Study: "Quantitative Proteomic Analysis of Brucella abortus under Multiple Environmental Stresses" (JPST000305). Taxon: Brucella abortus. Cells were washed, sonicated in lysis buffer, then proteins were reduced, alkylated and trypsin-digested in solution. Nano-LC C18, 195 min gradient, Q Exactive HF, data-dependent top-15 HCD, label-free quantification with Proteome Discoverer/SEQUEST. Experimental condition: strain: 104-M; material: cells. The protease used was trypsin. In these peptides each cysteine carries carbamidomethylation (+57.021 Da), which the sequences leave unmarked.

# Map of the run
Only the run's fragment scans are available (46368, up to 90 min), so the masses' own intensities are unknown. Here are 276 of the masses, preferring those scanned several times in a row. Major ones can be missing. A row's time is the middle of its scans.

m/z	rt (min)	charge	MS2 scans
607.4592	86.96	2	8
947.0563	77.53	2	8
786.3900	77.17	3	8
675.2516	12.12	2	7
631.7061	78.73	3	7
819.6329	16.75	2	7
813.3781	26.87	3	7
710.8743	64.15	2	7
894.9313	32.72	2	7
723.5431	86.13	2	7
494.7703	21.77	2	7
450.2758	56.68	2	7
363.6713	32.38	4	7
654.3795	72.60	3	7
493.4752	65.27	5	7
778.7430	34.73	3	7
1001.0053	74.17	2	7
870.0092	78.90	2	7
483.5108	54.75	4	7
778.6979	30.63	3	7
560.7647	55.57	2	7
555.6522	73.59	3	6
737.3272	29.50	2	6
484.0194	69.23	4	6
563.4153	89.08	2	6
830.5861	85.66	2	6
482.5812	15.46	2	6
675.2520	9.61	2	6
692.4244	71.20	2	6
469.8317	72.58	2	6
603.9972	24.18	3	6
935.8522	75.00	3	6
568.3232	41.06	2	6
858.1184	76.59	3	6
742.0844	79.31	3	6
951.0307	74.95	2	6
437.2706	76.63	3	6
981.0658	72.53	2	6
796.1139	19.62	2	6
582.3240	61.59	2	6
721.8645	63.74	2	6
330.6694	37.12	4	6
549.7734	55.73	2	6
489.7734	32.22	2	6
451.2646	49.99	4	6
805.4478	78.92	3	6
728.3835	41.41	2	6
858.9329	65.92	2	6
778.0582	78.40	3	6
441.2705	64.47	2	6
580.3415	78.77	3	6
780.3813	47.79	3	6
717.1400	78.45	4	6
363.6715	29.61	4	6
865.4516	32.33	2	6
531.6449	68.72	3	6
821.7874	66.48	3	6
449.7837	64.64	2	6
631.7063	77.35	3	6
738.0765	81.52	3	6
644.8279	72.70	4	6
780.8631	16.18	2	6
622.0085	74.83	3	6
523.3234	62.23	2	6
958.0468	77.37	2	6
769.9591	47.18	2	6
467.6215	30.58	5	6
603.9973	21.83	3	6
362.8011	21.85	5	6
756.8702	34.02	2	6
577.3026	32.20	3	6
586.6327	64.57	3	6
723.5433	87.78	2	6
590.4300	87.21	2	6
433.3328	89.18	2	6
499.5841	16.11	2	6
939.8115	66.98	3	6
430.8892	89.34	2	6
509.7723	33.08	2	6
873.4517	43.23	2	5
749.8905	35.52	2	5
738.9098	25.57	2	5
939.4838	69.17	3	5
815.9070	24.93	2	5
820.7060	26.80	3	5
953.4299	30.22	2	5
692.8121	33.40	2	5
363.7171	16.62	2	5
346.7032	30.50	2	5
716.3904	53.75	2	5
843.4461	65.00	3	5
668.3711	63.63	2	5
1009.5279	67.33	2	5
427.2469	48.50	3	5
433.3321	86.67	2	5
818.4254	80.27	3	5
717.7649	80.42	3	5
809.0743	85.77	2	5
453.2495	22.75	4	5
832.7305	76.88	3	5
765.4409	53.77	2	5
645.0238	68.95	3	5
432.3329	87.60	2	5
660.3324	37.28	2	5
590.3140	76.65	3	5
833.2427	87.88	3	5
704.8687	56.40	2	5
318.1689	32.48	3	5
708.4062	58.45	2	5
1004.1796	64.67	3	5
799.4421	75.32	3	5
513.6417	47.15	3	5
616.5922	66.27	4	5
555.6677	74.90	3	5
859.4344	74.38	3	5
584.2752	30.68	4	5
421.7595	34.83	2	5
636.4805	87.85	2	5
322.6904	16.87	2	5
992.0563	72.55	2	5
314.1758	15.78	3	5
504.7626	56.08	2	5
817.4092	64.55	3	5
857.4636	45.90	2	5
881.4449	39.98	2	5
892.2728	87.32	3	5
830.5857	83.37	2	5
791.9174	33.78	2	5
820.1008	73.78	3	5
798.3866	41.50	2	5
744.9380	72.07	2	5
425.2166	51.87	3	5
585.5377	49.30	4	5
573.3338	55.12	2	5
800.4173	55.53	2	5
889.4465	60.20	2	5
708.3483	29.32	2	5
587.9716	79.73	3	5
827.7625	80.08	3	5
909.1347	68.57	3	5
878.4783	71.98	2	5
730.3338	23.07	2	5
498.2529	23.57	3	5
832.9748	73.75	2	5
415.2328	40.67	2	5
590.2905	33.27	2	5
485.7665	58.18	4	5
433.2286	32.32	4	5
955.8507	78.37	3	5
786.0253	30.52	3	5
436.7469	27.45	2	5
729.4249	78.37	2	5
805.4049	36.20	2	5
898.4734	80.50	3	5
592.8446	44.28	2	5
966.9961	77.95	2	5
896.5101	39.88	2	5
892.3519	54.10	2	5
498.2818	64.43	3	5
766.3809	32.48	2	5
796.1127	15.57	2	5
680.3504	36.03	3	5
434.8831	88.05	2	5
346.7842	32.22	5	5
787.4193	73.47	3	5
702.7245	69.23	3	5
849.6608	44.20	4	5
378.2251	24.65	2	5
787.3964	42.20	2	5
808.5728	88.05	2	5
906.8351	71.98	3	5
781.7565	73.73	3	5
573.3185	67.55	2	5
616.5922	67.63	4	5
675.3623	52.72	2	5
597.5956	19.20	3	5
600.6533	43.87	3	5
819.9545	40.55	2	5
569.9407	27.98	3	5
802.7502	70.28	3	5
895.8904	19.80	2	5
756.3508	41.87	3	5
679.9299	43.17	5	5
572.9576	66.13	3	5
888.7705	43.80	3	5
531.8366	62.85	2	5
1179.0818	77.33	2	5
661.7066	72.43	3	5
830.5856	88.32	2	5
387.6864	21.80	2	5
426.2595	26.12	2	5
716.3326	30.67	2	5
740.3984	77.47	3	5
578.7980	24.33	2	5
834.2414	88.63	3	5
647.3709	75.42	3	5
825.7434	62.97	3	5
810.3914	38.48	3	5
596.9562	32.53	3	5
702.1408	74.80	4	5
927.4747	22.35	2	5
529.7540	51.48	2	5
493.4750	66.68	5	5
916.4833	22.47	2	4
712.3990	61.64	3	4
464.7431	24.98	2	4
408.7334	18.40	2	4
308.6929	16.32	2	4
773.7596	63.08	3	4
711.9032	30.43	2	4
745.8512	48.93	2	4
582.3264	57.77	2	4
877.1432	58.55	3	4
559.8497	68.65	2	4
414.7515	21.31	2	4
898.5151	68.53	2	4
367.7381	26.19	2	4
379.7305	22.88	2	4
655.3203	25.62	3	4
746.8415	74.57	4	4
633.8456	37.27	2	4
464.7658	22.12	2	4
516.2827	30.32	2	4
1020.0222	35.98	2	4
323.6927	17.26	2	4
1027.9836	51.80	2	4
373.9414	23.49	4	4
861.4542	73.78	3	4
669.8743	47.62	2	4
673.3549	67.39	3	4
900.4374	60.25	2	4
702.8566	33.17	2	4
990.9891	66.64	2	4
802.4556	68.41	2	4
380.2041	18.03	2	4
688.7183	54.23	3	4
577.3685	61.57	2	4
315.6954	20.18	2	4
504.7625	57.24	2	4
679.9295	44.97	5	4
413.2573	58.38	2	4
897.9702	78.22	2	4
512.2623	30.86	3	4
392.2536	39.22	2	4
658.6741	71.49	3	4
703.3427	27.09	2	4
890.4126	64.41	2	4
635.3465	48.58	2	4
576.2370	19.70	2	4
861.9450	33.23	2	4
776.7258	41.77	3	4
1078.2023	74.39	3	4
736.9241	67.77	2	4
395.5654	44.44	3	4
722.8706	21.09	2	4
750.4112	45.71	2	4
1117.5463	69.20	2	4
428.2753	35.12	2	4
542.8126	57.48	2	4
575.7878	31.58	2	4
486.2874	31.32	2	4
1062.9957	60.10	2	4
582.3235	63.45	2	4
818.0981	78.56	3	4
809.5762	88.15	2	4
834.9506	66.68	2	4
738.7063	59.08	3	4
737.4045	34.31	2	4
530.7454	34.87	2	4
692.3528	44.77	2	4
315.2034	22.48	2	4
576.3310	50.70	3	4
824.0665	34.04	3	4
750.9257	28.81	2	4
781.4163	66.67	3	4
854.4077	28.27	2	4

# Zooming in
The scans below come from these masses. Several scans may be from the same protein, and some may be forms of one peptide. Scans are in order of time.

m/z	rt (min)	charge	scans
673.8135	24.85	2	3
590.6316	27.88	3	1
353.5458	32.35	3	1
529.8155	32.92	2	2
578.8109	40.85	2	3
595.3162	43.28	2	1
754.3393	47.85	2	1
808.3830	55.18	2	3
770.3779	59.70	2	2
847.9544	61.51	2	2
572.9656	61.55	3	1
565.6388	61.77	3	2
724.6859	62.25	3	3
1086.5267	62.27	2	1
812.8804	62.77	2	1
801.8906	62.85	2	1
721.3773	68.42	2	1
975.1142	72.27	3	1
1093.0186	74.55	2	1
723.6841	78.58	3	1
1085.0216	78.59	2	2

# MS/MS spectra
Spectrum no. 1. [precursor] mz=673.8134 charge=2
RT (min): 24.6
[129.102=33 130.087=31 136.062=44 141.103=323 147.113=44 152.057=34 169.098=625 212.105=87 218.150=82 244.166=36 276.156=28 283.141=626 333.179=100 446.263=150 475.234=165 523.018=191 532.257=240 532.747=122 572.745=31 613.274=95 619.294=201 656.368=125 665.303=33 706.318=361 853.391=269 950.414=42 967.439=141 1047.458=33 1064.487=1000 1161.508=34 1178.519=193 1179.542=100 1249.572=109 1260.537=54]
Peak assignments: 129.10 y1-H2O; 130.09 y1-NH3; 141.10 a2; 147.11 y1; 169.10 b2; 212.11 internal NP; 218.15 y2; 283.14 b3; 475.23 y4; 532.26 y5; 532.75 y10++; 619.29 y6; 665.30 precursor-NH3++; 706.32 y7; 853.39 y8; 950.41 y9-NH3; 967.44 y9; 1047.46 y10-NH3; 1064.49 y10; 1161.51 y11-NH3; 1249.57 y12
Top hit: PANPNFSSGPCAK
ID confidence: high, 99%
From: phosphoserine transaminase (serC, Q57BJ3)

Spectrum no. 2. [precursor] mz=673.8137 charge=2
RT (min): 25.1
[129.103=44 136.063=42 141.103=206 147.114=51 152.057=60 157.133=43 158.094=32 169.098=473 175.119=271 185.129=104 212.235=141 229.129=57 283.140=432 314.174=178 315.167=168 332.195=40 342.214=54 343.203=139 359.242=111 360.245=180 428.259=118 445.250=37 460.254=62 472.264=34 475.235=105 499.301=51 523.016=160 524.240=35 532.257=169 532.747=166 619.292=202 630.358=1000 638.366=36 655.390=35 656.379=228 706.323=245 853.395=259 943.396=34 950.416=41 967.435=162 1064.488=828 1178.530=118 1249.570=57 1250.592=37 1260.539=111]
Same precursor as scan 1 and at about the same time. Recurring here: scan 1's y5, y6, y7, y8, y9, y10, y10++ and y12.
Peak assignments: 129.10 y1-H2O; 141.10 a2; 147.11 y1; 169.10 b2; 283.14 b3; 475.24 y4; 524.24 y10-NH3++; 532.26 y5; 532.75 y10++; 619.29 y6; 706.32 y7; 853.40 y8; 950.42 y9-NH3; 967.44 y9; 1064.49 y10; 1178.53 y11; 1249.57 y12
Top hit: PANPNFSSGPCAK
ID confidence: high, 99%
From: phosphoserine transaminase (serC, Q57BJ3)

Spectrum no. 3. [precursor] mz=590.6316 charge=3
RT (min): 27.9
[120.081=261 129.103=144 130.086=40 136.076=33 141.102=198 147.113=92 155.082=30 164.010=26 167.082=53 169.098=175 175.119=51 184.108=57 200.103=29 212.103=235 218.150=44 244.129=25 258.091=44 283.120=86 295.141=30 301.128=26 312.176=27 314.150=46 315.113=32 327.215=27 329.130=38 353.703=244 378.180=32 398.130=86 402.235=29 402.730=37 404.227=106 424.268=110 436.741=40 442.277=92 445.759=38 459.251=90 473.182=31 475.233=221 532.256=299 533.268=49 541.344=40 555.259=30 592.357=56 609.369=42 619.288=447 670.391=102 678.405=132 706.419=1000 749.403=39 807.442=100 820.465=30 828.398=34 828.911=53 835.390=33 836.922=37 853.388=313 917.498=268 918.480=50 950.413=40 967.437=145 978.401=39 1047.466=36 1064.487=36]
Relative to scan 2, the neutral mass is about 423.26 Da heavier. Shared peaks include scan 2's b2, y1, y4, y5, y6, y8, y9 and y10.
Peak assignments: 120.08 immonium F; 129.10 y1-H2O; 130.09 y1-NH3; 141.10 a2; 147.11 y1; 155.08 internal GP; 169.10 b2; 184.11 internal NP-CO; 212.10 internal NP; 218.15 y2; 258.09 internal PC; 315.11 internal GPC; 327.22 internal AVR; 329.13 internal PCA; 353.70 b7++; 378.18 y3; 402.24 b8++; 424.27 b4; 459.25 b9++; 475.23 y4; 532.26 y5; 592.36 b6; 619.29 y6; 828.40 y16-NH3++; 836.92 y16++; 853.39 y8; 917.50 b9; 950.41 y9-NH3; 967.44 y9; 1047.47 y10-NH3; 1064.49 y10
Top hit: PAVRPANPNFSSGPCAK
ID confidence: high, 99%
From: phosphoserine transaminase (serC, Q57BJ3)

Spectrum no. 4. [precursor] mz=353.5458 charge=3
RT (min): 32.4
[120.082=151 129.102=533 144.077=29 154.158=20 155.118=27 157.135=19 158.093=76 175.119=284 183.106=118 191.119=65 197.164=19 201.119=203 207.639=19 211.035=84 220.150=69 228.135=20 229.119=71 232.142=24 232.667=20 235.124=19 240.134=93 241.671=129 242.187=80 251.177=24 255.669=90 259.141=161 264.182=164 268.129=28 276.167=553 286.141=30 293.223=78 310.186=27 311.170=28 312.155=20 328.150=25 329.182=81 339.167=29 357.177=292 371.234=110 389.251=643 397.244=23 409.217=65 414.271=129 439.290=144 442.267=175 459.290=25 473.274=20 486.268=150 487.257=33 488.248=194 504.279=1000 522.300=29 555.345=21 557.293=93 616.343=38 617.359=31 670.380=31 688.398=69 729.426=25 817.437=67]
Peak assignments: 158.09 y1-NH3; 175.12 y1; 229.12 internal ID; 242.19 b2; 259.14 y2-NH3; 276.17 y2; 311.17 internal KEA-H2O; 329.18 internal KEA; 371.23 b3; 389.25 y3; 409.22 y7++; 414.27 a4; 442.27 b4; 473.27 y8++; 486.27 y4-H2O; 487.26 y4-NH3; 504.28 y4; 555.35 b5; 617.36 y5; 670.38 b6; 688.40 y6; 817.44 y7
Top hit: LKEAIDLTR
ID confidence: high, 99%
From: phosphoserine transaminase (serC, Q57BJ3)

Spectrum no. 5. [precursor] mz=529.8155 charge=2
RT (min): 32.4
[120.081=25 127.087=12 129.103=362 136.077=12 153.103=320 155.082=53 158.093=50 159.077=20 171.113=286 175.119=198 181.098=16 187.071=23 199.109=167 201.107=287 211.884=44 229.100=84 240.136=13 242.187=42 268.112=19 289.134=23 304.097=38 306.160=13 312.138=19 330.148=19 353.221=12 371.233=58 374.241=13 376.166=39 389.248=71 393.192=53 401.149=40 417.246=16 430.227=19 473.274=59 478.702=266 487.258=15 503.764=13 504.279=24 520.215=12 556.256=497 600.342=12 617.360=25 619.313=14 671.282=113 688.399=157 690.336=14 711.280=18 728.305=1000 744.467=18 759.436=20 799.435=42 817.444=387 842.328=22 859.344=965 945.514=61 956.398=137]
The same neutral mass as scan 4, in a different charge state and at about the same time. Shared peaks include scan 4's b3, y1, y3, y4, y5, y6, y7 and y8++.
Peak assignments: 158.09 y1-NH3; 175.12 y1; 242.19 b2; 353.22 b3-H2O; 371.23 b3; 389.25 y3; 473.27 y8++; 487.26 y4-NH3; 504.28 y4; 600.34 y5-NH3; 617.36 y5; 688.40 y6; 799.44 y7-H2O; 817.44 y7
Top hit: LKEAIDLTR
ID confidence: high, 99%
From: phosphoserine transaminase (serC, Q57BJ3)
Probable second peptide in the scan: TPMGDYSMR, 2+, precursor 529.23. Ions: 199.11 b2; 306.16 y2; 330.15 b3; 393.19 y3; 556.26 y4; 671.28 y5; 728.31 y6; 859.34 y7; 956.40 y8

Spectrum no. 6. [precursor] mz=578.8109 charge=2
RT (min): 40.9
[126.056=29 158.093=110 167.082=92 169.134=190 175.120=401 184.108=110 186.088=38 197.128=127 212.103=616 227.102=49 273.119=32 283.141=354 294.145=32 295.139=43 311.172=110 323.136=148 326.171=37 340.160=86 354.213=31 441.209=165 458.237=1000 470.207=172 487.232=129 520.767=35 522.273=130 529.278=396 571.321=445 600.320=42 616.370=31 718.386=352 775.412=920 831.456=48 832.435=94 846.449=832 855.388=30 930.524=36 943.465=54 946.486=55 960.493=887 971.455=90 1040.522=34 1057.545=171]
Peak assignments: 158.09 y1-NH3; 169.13 a2; 175.12 y1; 184.11 internal PN-CO; 186.09 internal NA; 197.13 b2; 212.10 internal PN; 273.12 y2-NH3; 283.14 internal PNA; 294.15 b3-NH3; 311.17 b3; 340.16 internal PNAG; 441.21 y4-NH3; 458.24 y4; 487.23 internal PNAGF; 520.77 y10-NH3++; 529.28 y10++; 571.32 y5; 600.32 internal PNAGFI; 718.39 y6; 775.41 y7; 846.45 y8; 943.47 y9-NH3; 960.49 y9; 1040.52 y10-NH3; 1057.55 y10
Top hit: VPNAGFIPADR
ID confidence: high, 99%
From: phosphoserine transaminase (serC, Q57BJ3)

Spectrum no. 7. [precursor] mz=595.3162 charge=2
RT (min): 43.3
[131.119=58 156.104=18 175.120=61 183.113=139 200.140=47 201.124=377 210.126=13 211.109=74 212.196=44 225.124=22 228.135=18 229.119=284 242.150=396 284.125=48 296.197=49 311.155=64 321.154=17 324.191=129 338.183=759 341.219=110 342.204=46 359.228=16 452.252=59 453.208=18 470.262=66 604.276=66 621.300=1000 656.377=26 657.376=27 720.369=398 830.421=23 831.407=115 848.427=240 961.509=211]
Peak assignments: 175.12 y1; 200.14 internal QV-CO; 201.12 a2; 211.11 b2-H2O; 228.14 internal QV; 229.12 b2; 242.15 internal LQ; 284.13 internal PAD; 311.16 y5++; 321.15 y2-NH3; 324.19 b3-H2O; 338.18 y2; 341.22 internal VLQ; 342.20 b3; 452.25 b4-H2O; 453.21 y3; 470.26 b4; 604.28 y5-NH3; 621.30 y5; 720.37 y6; 830.42 y7-H2O; 831.41 y7-NH3; 848.43 y7; 961.51 y8
Top hit: EVLQVPADYR
ID confidence: high, 99%
From: phosphoserine transaminase (serC, Q57BJ3)

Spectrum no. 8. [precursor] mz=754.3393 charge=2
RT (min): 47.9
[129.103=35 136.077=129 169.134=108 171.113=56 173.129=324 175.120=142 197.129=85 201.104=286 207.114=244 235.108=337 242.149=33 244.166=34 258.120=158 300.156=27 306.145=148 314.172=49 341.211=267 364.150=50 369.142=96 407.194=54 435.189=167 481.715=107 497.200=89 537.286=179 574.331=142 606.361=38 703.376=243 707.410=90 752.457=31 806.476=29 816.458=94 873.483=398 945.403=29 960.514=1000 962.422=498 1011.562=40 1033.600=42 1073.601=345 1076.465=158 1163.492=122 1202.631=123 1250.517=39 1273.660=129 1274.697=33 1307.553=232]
Peak assignments: nothing assigned
Top hit: unassigned
Seems to contain ions of: AYAEISGIESAQIR, 2+, precursor 754.39. Ions: 175.12 y1; 235.11 b2; 306.15 b3; 435.19 b4; 574.33 y5; 703.38 y6; 816.46 y7; 873.48 y8; 960.51 y9; 1073.60 y10; 1202.63 y11

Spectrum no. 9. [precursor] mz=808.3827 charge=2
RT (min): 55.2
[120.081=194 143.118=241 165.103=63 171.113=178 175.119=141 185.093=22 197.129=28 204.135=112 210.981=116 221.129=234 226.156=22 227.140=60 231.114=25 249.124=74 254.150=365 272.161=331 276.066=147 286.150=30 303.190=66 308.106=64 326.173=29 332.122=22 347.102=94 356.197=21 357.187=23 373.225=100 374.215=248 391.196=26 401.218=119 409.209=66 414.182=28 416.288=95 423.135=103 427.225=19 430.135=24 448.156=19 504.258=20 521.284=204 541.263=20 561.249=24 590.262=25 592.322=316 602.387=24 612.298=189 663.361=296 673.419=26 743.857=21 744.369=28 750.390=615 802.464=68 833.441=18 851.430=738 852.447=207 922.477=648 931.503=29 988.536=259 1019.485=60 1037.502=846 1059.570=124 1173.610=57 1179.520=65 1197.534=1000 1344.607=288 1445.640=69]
Peak assignments: 120.08 immonium F; 143.12 a2; 171.11 b2; 175.12 y1; 221.13 internal TF-CO; 231.11 internal TF-H2O; 249.12 internal TF; 254.15 b3-H2O; 272.16 b3; 276.07 internal CD; 286.15 y2-NH3; 308.11 internal FC; 347.10 internal CDA; 357.19 y3-NH3; 374.22 y3; 401.22 b4-H2O; 423.14 internal FCD; 504.26 y4-NH3; 521.28 y4; 561.25 b5-H2O; 590.26 y11-H2O++; 592.32 y5; 663.36 y6; 750.39 y7; 922.48 y9; 1019.49 y10-H2O; 1037.50 y10; 1179.52 y11-H2O; 1197.53 y11; 1344.61 y12; 1445.64 y13
Top hit: GLTFCDATSAAFAQR
ID confidence: high, 99%
From: phosphoserine transaminase (serC, Q57BJ3)
Probable second peptide in the scan: QITTNAGEEASVIVGK, 2+, precursor 808.93. Ions: 204.14 y2; 416.29 y4; 602.39 y6; 802.46 y8; 988.54 y10; 1059.57 y11; 1173.61 y12

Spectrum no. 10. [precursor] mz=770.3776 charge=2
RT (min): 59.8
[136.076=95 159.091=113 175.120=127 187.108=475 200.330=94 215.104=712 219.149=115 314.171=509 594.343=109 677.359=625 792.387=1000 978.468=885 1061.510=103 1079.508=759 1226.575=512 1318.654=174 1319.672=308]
Peak assignments: 159.09 immonium W; 175.12 y1; 187.11 a2; 215.10 b2; 314.17 b3; 677.36 y7; 792.39 y8; 978.47 y9; 1061.51 y10-H2O; 1079.51 y10; 1226.58 y11
Top hit: DVVFTWN(+0.98)GTTSGVR
ID confidence: high, 99%
From: phosphoserine transaminase (serC, Q57BJ3)

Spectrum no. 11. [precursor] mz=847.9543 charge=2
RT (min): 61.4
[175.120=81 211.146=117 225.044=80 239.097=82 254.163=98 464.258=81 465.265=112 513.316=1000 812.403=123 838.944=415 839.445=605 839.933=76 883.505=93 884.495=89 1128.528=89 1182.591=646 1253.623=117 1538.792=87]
Peak assignments: 175.12 y1; 211.15 internal PL; 254.16 b2; 513.32 y5; 812.40 b7; 838.94 precursor-H2O++; 839.45 precursor-NH3++; 883.51 y9; 1182.59 b11; 1253.62 b12; 1538.79 y15
Top hit: RPGWSLDALADAPLGR
ID confidence: fairly high, 90%
From: phosphoserine transaminase (serC, Q57BJ3)

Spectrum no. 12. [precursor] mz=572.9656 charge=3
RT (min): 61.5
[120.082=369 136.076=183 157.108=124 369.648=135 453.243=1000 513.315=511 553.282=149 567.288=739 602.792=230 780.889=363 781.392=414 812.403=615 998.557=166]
Peak assignments: 157.11 y1-H2O; 453.24 y9++; 513.32 y5; 567.29 precursor-NH3+++; 602.79 b11++; 780.89 y15++; 781.39 y15++ isotope; 812.40 b7
Top hit: RPGWSLDALADAPLGR and a sodium ion in place of a proton (+21.982 Da), position not fixed by the fragments
ID confidence: low, 40%
From: phosphoserine transaminase (serC, Q57BJ3), if the peptide is right

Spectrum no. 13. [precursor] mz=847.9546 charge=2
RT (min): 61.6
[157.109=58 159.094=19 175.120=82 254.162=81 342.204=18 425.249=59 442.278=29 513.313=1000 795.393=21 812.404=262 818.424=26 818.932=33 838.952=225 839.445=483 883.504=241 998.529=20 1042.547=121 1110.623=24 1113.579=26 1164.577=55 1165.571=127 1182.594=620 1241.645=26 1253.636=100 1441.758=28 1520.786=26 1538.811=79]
Same precursor as scan 11 and at about the same time. Recurring here: scan 11's b2, b7, b11, b12, y1, y5, y9 and y15.
Peak assignments: 157.11 y1-H2O; 159.09 immonium W; 175.12 y1; 254.16 b2; 425.25 y4-NH3; 442.28 y4; 513.31 y5; 795.39 b7-NH3; 812.40 b7; 838.95 precursor-H2O++; 839.45 precursor-NH3++; 883.50 y9; 998.53 y10; 1164.58 b11-H2O; 1165.57 b11-NH3; 1182.59 b11; 1253.64 b12; 1441.76 y14; 1520.79 b15; 1538.81 y15
Top hit: RPGWSLDALADAPLGR
ID confidence: fairly high, 90%
From: phosphoserine transaminase (serC, Q57BJ3)

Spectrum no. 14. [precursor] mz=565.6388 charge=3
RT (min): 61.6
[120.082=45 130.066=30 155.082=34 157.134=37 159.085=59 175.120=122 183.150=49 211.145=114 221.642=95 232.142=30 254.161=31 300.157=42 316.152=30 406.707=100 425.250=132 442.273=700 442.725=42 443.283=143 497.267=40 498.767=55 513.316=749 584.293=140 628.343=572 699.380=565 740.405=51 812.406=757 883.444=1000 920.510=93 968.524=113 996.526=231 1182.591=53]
The same neutral mass as scan 13, in a different charge state and at about the same time. Recurring here: scan 13's b2, b7, b11, y1 and y5.
Peak assignments: 155.08 internal PG; 175.12 y1; 183.15 internal PL-CO; 211.15 internal PL; 221.64 y4++; 232.14 y2; 254.16 b2; 300.16 internal LDA; 316.15 internal SLD; 406.71 b7++; 425.25 y4-NH3; 497.27 b4; 498.77 b9++; 513.32 y5; 584.29 b5; 628.34 y6; 699.38 y7; 812.41 b7; 883.44 b8; 996.53 b9; 1182.59 b11
Top hit: RPGWSLDALADAPLGR
ID confidence: high, 99%
From: phosphoserine transaminase (serC, Q57BJ3)

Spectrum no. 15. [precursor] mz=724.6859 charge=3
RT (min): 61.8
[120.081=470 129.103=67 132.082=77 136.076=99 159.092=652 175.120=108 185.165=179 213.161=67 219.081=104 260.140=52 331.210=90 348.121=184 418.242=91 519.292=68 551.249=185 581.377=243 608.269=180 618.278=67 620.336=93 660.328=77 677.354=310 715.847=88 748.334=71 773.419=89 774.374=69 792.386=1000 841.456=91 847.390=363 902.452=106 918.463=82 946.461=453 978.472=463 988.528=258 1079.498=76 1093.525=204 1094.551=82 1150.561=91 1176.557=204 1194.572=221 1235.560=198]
Against scan 10, this peptide measures about 632.30 Da heavier. Recurring here: scan 10's y1, y7, y8, y9 and y10. Moved by the same mass: that scan's b2 to 847.39 (b7 here), b3 to 946.46 (b8 here).
Peak assignments: 120.08 immonium F; 159.09 immonium W; 175.12 y1; 331.21 y3; 418.24 y4; 519.29 y5; 620.34 y6; 660.33 y7-NH3; 677.35 y7; 748.33 b6; 774.37 y8-H2O; 792.39 y8; 847.39 b7; 918.46 a8; 946.46 b8; 978.47 y9; 1079.50 y10; 1093.53 b9; 1176.56 b10-H2O; 1194.57 b10
Top hit: VDFDRDVVFTWN(+0.98)GTTSGVR
ID confidence: high, 99%
From: phosphoserine transaminase (serC, Q57BJ3)

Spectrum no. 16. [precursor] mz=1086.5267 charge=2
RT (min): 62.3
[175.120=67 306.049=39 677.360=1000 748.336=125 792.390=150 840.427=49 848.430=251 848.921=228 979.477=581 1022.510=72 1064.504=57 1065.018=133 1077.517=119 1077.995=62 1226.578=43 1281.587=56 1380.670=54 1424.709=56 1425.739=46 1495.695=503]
Same neutral mass as scan 15, at another charge and at about the same time. Recurring here: scan 15's b6, y1, y7 and y8.
Peak assignments: 175.12 y1; 677.36 y7; 748.34 b6; 792.39 y8; 848.43 y15++; 979.48 y17++; 1077.52 precursor-H2O++; 1226.58 y11; 1380.67 b11; 1424.71 y13; 1495.70 b12
Top hit: VDFDRDVVFTWN(+0.98)GTTSGVR
ID confidence: fairly high, 90%
From: phosphoserine transaminase (serC, Q57BJ3)

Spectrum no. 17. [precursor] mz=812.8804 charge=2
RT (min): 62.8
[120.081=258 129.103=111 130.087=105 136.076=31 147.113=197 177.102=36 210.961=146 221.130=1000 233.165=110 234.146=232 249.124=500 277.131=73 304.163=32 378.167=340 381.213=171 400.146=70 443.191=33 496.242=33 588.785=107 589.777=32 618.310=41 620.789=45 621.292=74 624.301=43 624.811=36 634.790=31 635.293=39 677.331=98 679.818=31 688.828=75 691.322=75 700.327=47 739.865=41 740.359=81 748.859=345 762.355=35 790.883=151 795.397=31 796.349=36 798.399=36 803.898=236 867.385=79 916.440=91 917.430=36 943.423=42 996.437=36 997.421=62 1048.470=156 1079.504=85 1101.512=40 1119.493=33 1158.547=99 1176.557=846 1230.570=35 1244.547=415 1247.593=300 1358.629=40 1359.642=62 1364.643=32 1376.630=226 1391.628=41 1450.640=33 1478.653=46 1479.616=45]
Peak assignments: 120.08 immonium F; 129.10 y1-H2O; 130.09 y1-NH3; 136.08 immonium Y; 147.11 y1; 221.13 a2; 234.15 y2; 249.12 b2; 378.17 b3; 381.21 y3; 496.24 y4; 588.79 y10++; 624.30 y11++; 679.82 y12-H2O++; 688.83 y12++; 762.36 y13++; 916.44 y8; 1079.50 y9; 1158.55 y10-H2O; 1176.56 y10; 1230.57 y11-NH3; 1244.55 b11; 1247.59 y11; 1358.63 y12-H2O; 1359.64 y12-H2O isotope; 1376.63 y12; 1391.63 b12; 1478.65 b13
Top hit: TFEAPYGEIVDFSK with a sodium ion in place of a proton (+21.982 Da) (unlocalised)
ID confidence: fairly high, 90%
From: phosphoserine transaminase (serC, Q57BJ3)

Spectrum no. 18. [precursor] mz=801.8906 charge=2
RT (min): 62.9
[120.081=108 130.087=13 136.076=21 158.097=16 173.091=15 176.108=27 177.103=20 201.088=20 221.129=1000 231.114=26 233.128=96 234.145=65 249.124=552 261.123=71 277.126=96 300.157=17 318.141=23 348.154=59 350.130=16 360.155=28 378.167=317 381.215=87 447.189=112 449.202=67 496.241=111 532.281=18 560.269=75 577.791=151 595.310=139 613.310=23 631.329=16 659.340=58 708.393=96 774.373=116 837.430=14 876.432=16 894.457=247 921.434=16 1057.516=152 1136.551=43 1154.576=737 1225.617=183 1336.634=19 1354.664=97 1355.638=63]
Relative to scan 17, this peptide measures about 21.98 Da lighter. Shared peaks include scan 17's b2, b3, y2, y3 and y4. Shifted by that mass, divided by the ion's charge: that scan's y8 to 894.46, y9 to 1057.52, y10 to 1154.58, y10++ to 577.79, y11 to 1225.62.
Peak assignments: 120.08 immonium F; 130.09 y1-NH3; 136.08 immonium Y; 173.09 internal EA-CO; 201.09 internal EA; 221.13 a2; 231.11 b2-H2O; 233.13 internal PY-CO; 234.15 y2; 249.12 b2; 261.12 internal PY; 300.16 internal GEI; 348.15 internal FEA; 360.16 b3-H2O; 378.17 b3; 381.22 y3; 447.19 internal PYGE; 449.20 b4; 496.24 y4; 560.27 internal PYGEI; 577.79 y10++; 595.31 y5; 613.31 y11++; 659.34 internal PYGEIV; 708.39 y6; 837.43 y7; 894.46 y8; 1057.52 y9; 1154.58 y10; 1225.62 y11; 1336.63 y12-H2O; 1354.66 y12
Top hit: TFEAPYGEIVDFSK
ID confidence: high, 99%
From: phosphoserine transaminase (serC, Q57BJ3)

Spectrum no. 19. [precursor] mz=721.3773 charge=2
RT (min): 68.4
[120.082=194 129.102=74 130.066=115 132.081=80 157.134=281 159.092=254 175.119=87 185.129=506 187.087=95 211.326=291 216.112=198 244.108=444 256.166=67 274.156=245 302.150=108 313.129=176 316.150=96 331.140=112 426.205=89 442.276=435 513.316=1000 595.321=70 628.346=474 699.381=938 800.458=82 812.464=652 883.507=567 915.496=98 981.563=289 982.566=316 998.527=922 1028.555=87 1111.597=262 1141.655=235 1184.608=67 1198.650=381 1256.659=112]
Compared with scan 11, this peptide measures about 253.15 Da lighter. Recurring here: that scan's y1, y5 and y9.
Peak assignments: 157.13 internal AL-CO; 159.09 immonium W; 175.12 y1; 185.13 internal AL; 216.11 a2; 244.11 b2; 256.17 internal ALA; 313.13 b3-H2O; 316.15 internal SLD; 331.14 b3; 442.28 y4; 513.32 y5; 628.35 y6; 699.38 y7; 812.46 y8; 883.51 y9; 998.53 y10; 1198.65 y12
Top hit: GWSLDALADAPLGR
ID confidence: high, 99%
From: phosphoserine transaminase (serC, Q57BJ3)

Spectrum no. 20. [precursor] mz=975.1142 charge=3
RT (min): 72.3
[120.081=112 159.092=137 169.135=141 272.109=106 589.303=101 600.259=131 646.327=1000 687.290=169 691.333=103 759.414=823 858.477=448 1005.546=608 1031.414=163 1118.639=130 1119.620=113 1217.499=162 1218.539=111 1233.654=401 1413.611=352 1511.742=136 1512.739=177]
Peak assignments: nothing assigned
Top hit: no confident match

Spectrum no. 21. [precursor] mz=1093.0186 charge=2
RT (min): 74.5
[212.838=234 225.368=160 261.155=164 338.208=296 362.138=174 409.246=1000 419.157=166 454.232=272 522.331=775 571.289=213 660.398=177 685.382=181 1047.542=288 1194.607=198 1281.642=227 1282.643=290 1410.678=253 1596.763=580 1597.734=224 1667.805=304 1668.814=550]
Peak assignments: 362.14 internal VDM(+15.99); 419.16 b4; 660.40 y6; 1047.54 y10; 1194.61 y11; 1281.64 y12; 1282.64 y12 isotope; 1410.68 y13; 1596.76 y14; 1667.81 y15; 1668.81 y15 isotope
Top hit: GVDM(+15.99)VAWESFGSGWVTDVVK
ID confidence: fairly high, 90%
From: phosphoserine transaminase (serC, Q57BJ3)

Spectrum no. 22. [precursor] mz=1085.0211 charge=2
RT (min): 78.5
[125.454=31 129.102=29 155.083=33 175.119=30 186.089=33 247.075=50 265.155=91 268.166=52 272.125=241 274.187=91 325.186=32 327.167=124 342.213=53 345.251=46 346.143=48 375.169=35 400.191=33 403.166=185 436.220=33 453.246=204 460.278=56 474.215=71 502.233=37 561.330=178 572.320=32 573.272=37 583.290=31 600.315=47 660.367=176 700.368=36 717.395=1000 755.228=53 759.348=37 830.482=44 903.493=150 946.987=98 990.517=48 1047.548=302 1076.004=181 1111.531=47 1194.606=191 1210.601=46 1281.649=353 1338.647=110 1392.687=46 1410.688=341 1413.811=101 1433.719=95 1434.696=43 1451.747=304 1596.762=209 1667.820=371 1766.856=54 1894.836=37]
Compared with scan 21, the neutral mass is about 16.00 Da lighter. Shared peaks include that scan's y10, y11, y12, y13, y14 and y15. Moved by the same mass: that scan's b4 to 403.17.
Peak assignments: 129.10 a2; 247.08 internal DM; 272.13 b3; 345.25 y3; 346.14 internal VDM; 375.17 a4; 403.17 b4; 460.28 y4; 502.23 b5; 561.33 y5; 573.27 b6; 759.35 b7; 903.49 y8; 990.52 y9; 1047.55 y10; 1076.00 precursor-H2O++; 1194.61 y11; 1281.65 y12; 1392.69 y13-H2O; 1410.69 y13; 1596.76 y14; 1667.82 y15; 1766.86 y16
Top hit: GVDMVAWESFGSGWVTDVVK
ID confidence: high, 99%
From: phosphoserine transaminase (serC, Q57BJ3)

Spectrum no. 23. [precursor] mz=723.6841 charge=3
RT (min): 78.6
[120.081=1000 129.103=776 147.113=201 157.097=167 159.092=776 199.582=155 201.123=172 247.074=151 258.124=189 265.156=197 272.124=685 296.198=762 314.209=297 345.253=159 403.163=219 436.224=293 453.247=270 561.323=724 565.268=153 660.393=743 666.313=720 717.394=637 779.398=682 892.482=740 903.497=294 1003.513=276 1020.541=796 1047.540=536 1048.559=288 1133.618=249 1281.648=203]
The same neutral mass as scan 22, at another charge and at about the same time. Shared peaks include scan 22's b3, b4, y3, y5, y8, y10 and y12.
Peak assignments: 120.08 immonium F; 129.10 a2; 147.11 y1; 157.10 b2; 159.09 immonium W; 247.07 internal DM; 258.12 internal AW; 272.12 b3; 345.25 y3; 403.16 b4; 561.32 y5; 660.39 y6; 903.50 y8; 1047.54 y10; 1281.65 y12
Top hit: GVDMVAWESFGSGWVTDVVK
ID confidence: high, 99%
From: phosphoserine transaminase (serC, Q57BJ3)
Probable second peptide in the scan: LSLLQLITETGMK, 2+, precursor 723.92. Ions: 201.12 b2; 314.21 b3; 436.22 y4; 565.27 y5; 666.31 y6; 779.40 y7; 892.48 y8; 1020.54 y9; 1133.62 y10

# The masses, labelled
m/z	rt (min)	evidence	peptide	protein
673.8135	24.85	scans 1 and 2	PANPNFSSGPCAK	serC
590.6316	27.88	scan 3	PAVRPANPNFSSGPCAK	serC
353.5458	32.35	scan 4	LKEAIDLTR	serC
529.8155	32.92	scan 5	LKEAIDLTR	serC
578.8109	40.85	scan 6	VPNAGFIPADR	serC
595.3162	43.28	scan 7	EVLQVPADYR	serC
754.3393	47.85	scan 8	unknown	-
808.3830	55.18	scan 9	GLTFCDATSAAFAQR	serC
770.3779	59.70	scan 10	DVVFTWN(+0.98)GTTSGVR	serC
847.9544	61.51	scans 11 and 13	RPGWSLDALADAPLGR	serC
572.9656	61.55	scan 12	RPGWSLDALADAPLGR with a sodium ion in place of a proton (+21.982 Da); the site is not settled (only a guess)	serC, if the peptide is right
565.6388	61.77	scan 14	RPGWSLDALADAPLGR	serC
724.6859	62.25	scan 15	VDFDRDVVFTWN(+0.98)GTTSGVR	serC
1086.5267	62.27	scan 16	VDFDRDVVFTWN(+0.98)GTTSGVR	serC
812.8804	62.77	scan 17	TFEAPYGEIVDFSK + a sodium ion in place of a proton (+21.982 Da) (site open)	serC
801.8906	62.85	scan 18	TFEAPYGEIVDFSK	serC
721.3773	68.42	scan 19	GWSLDALADAPLGR	serC
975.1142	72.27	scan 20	unknown	-
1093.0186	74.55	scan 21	GVDM(+15.99)VAWESFGSGWVTDVVK	serC
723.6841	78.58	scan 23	GVDMVAWESFGSGWVTDVVK	serC
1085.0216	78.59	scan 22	GVDMVAWESFGSGWVTDVVK	serC

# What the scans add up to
- Scans 1, 2, 3, 4, 5, 6, 7, 9, 10, 11, 13, 14, 15, 16, 17, 18, 19, 21, 22 and 23: 12 peptides of phosphoserine transaminase (serC, Q57BJ3). These scans cover residues 7-39, 50-68, 92-111, 120-163 and 165-179 of its 391 residues. Scan 12 may belong here too.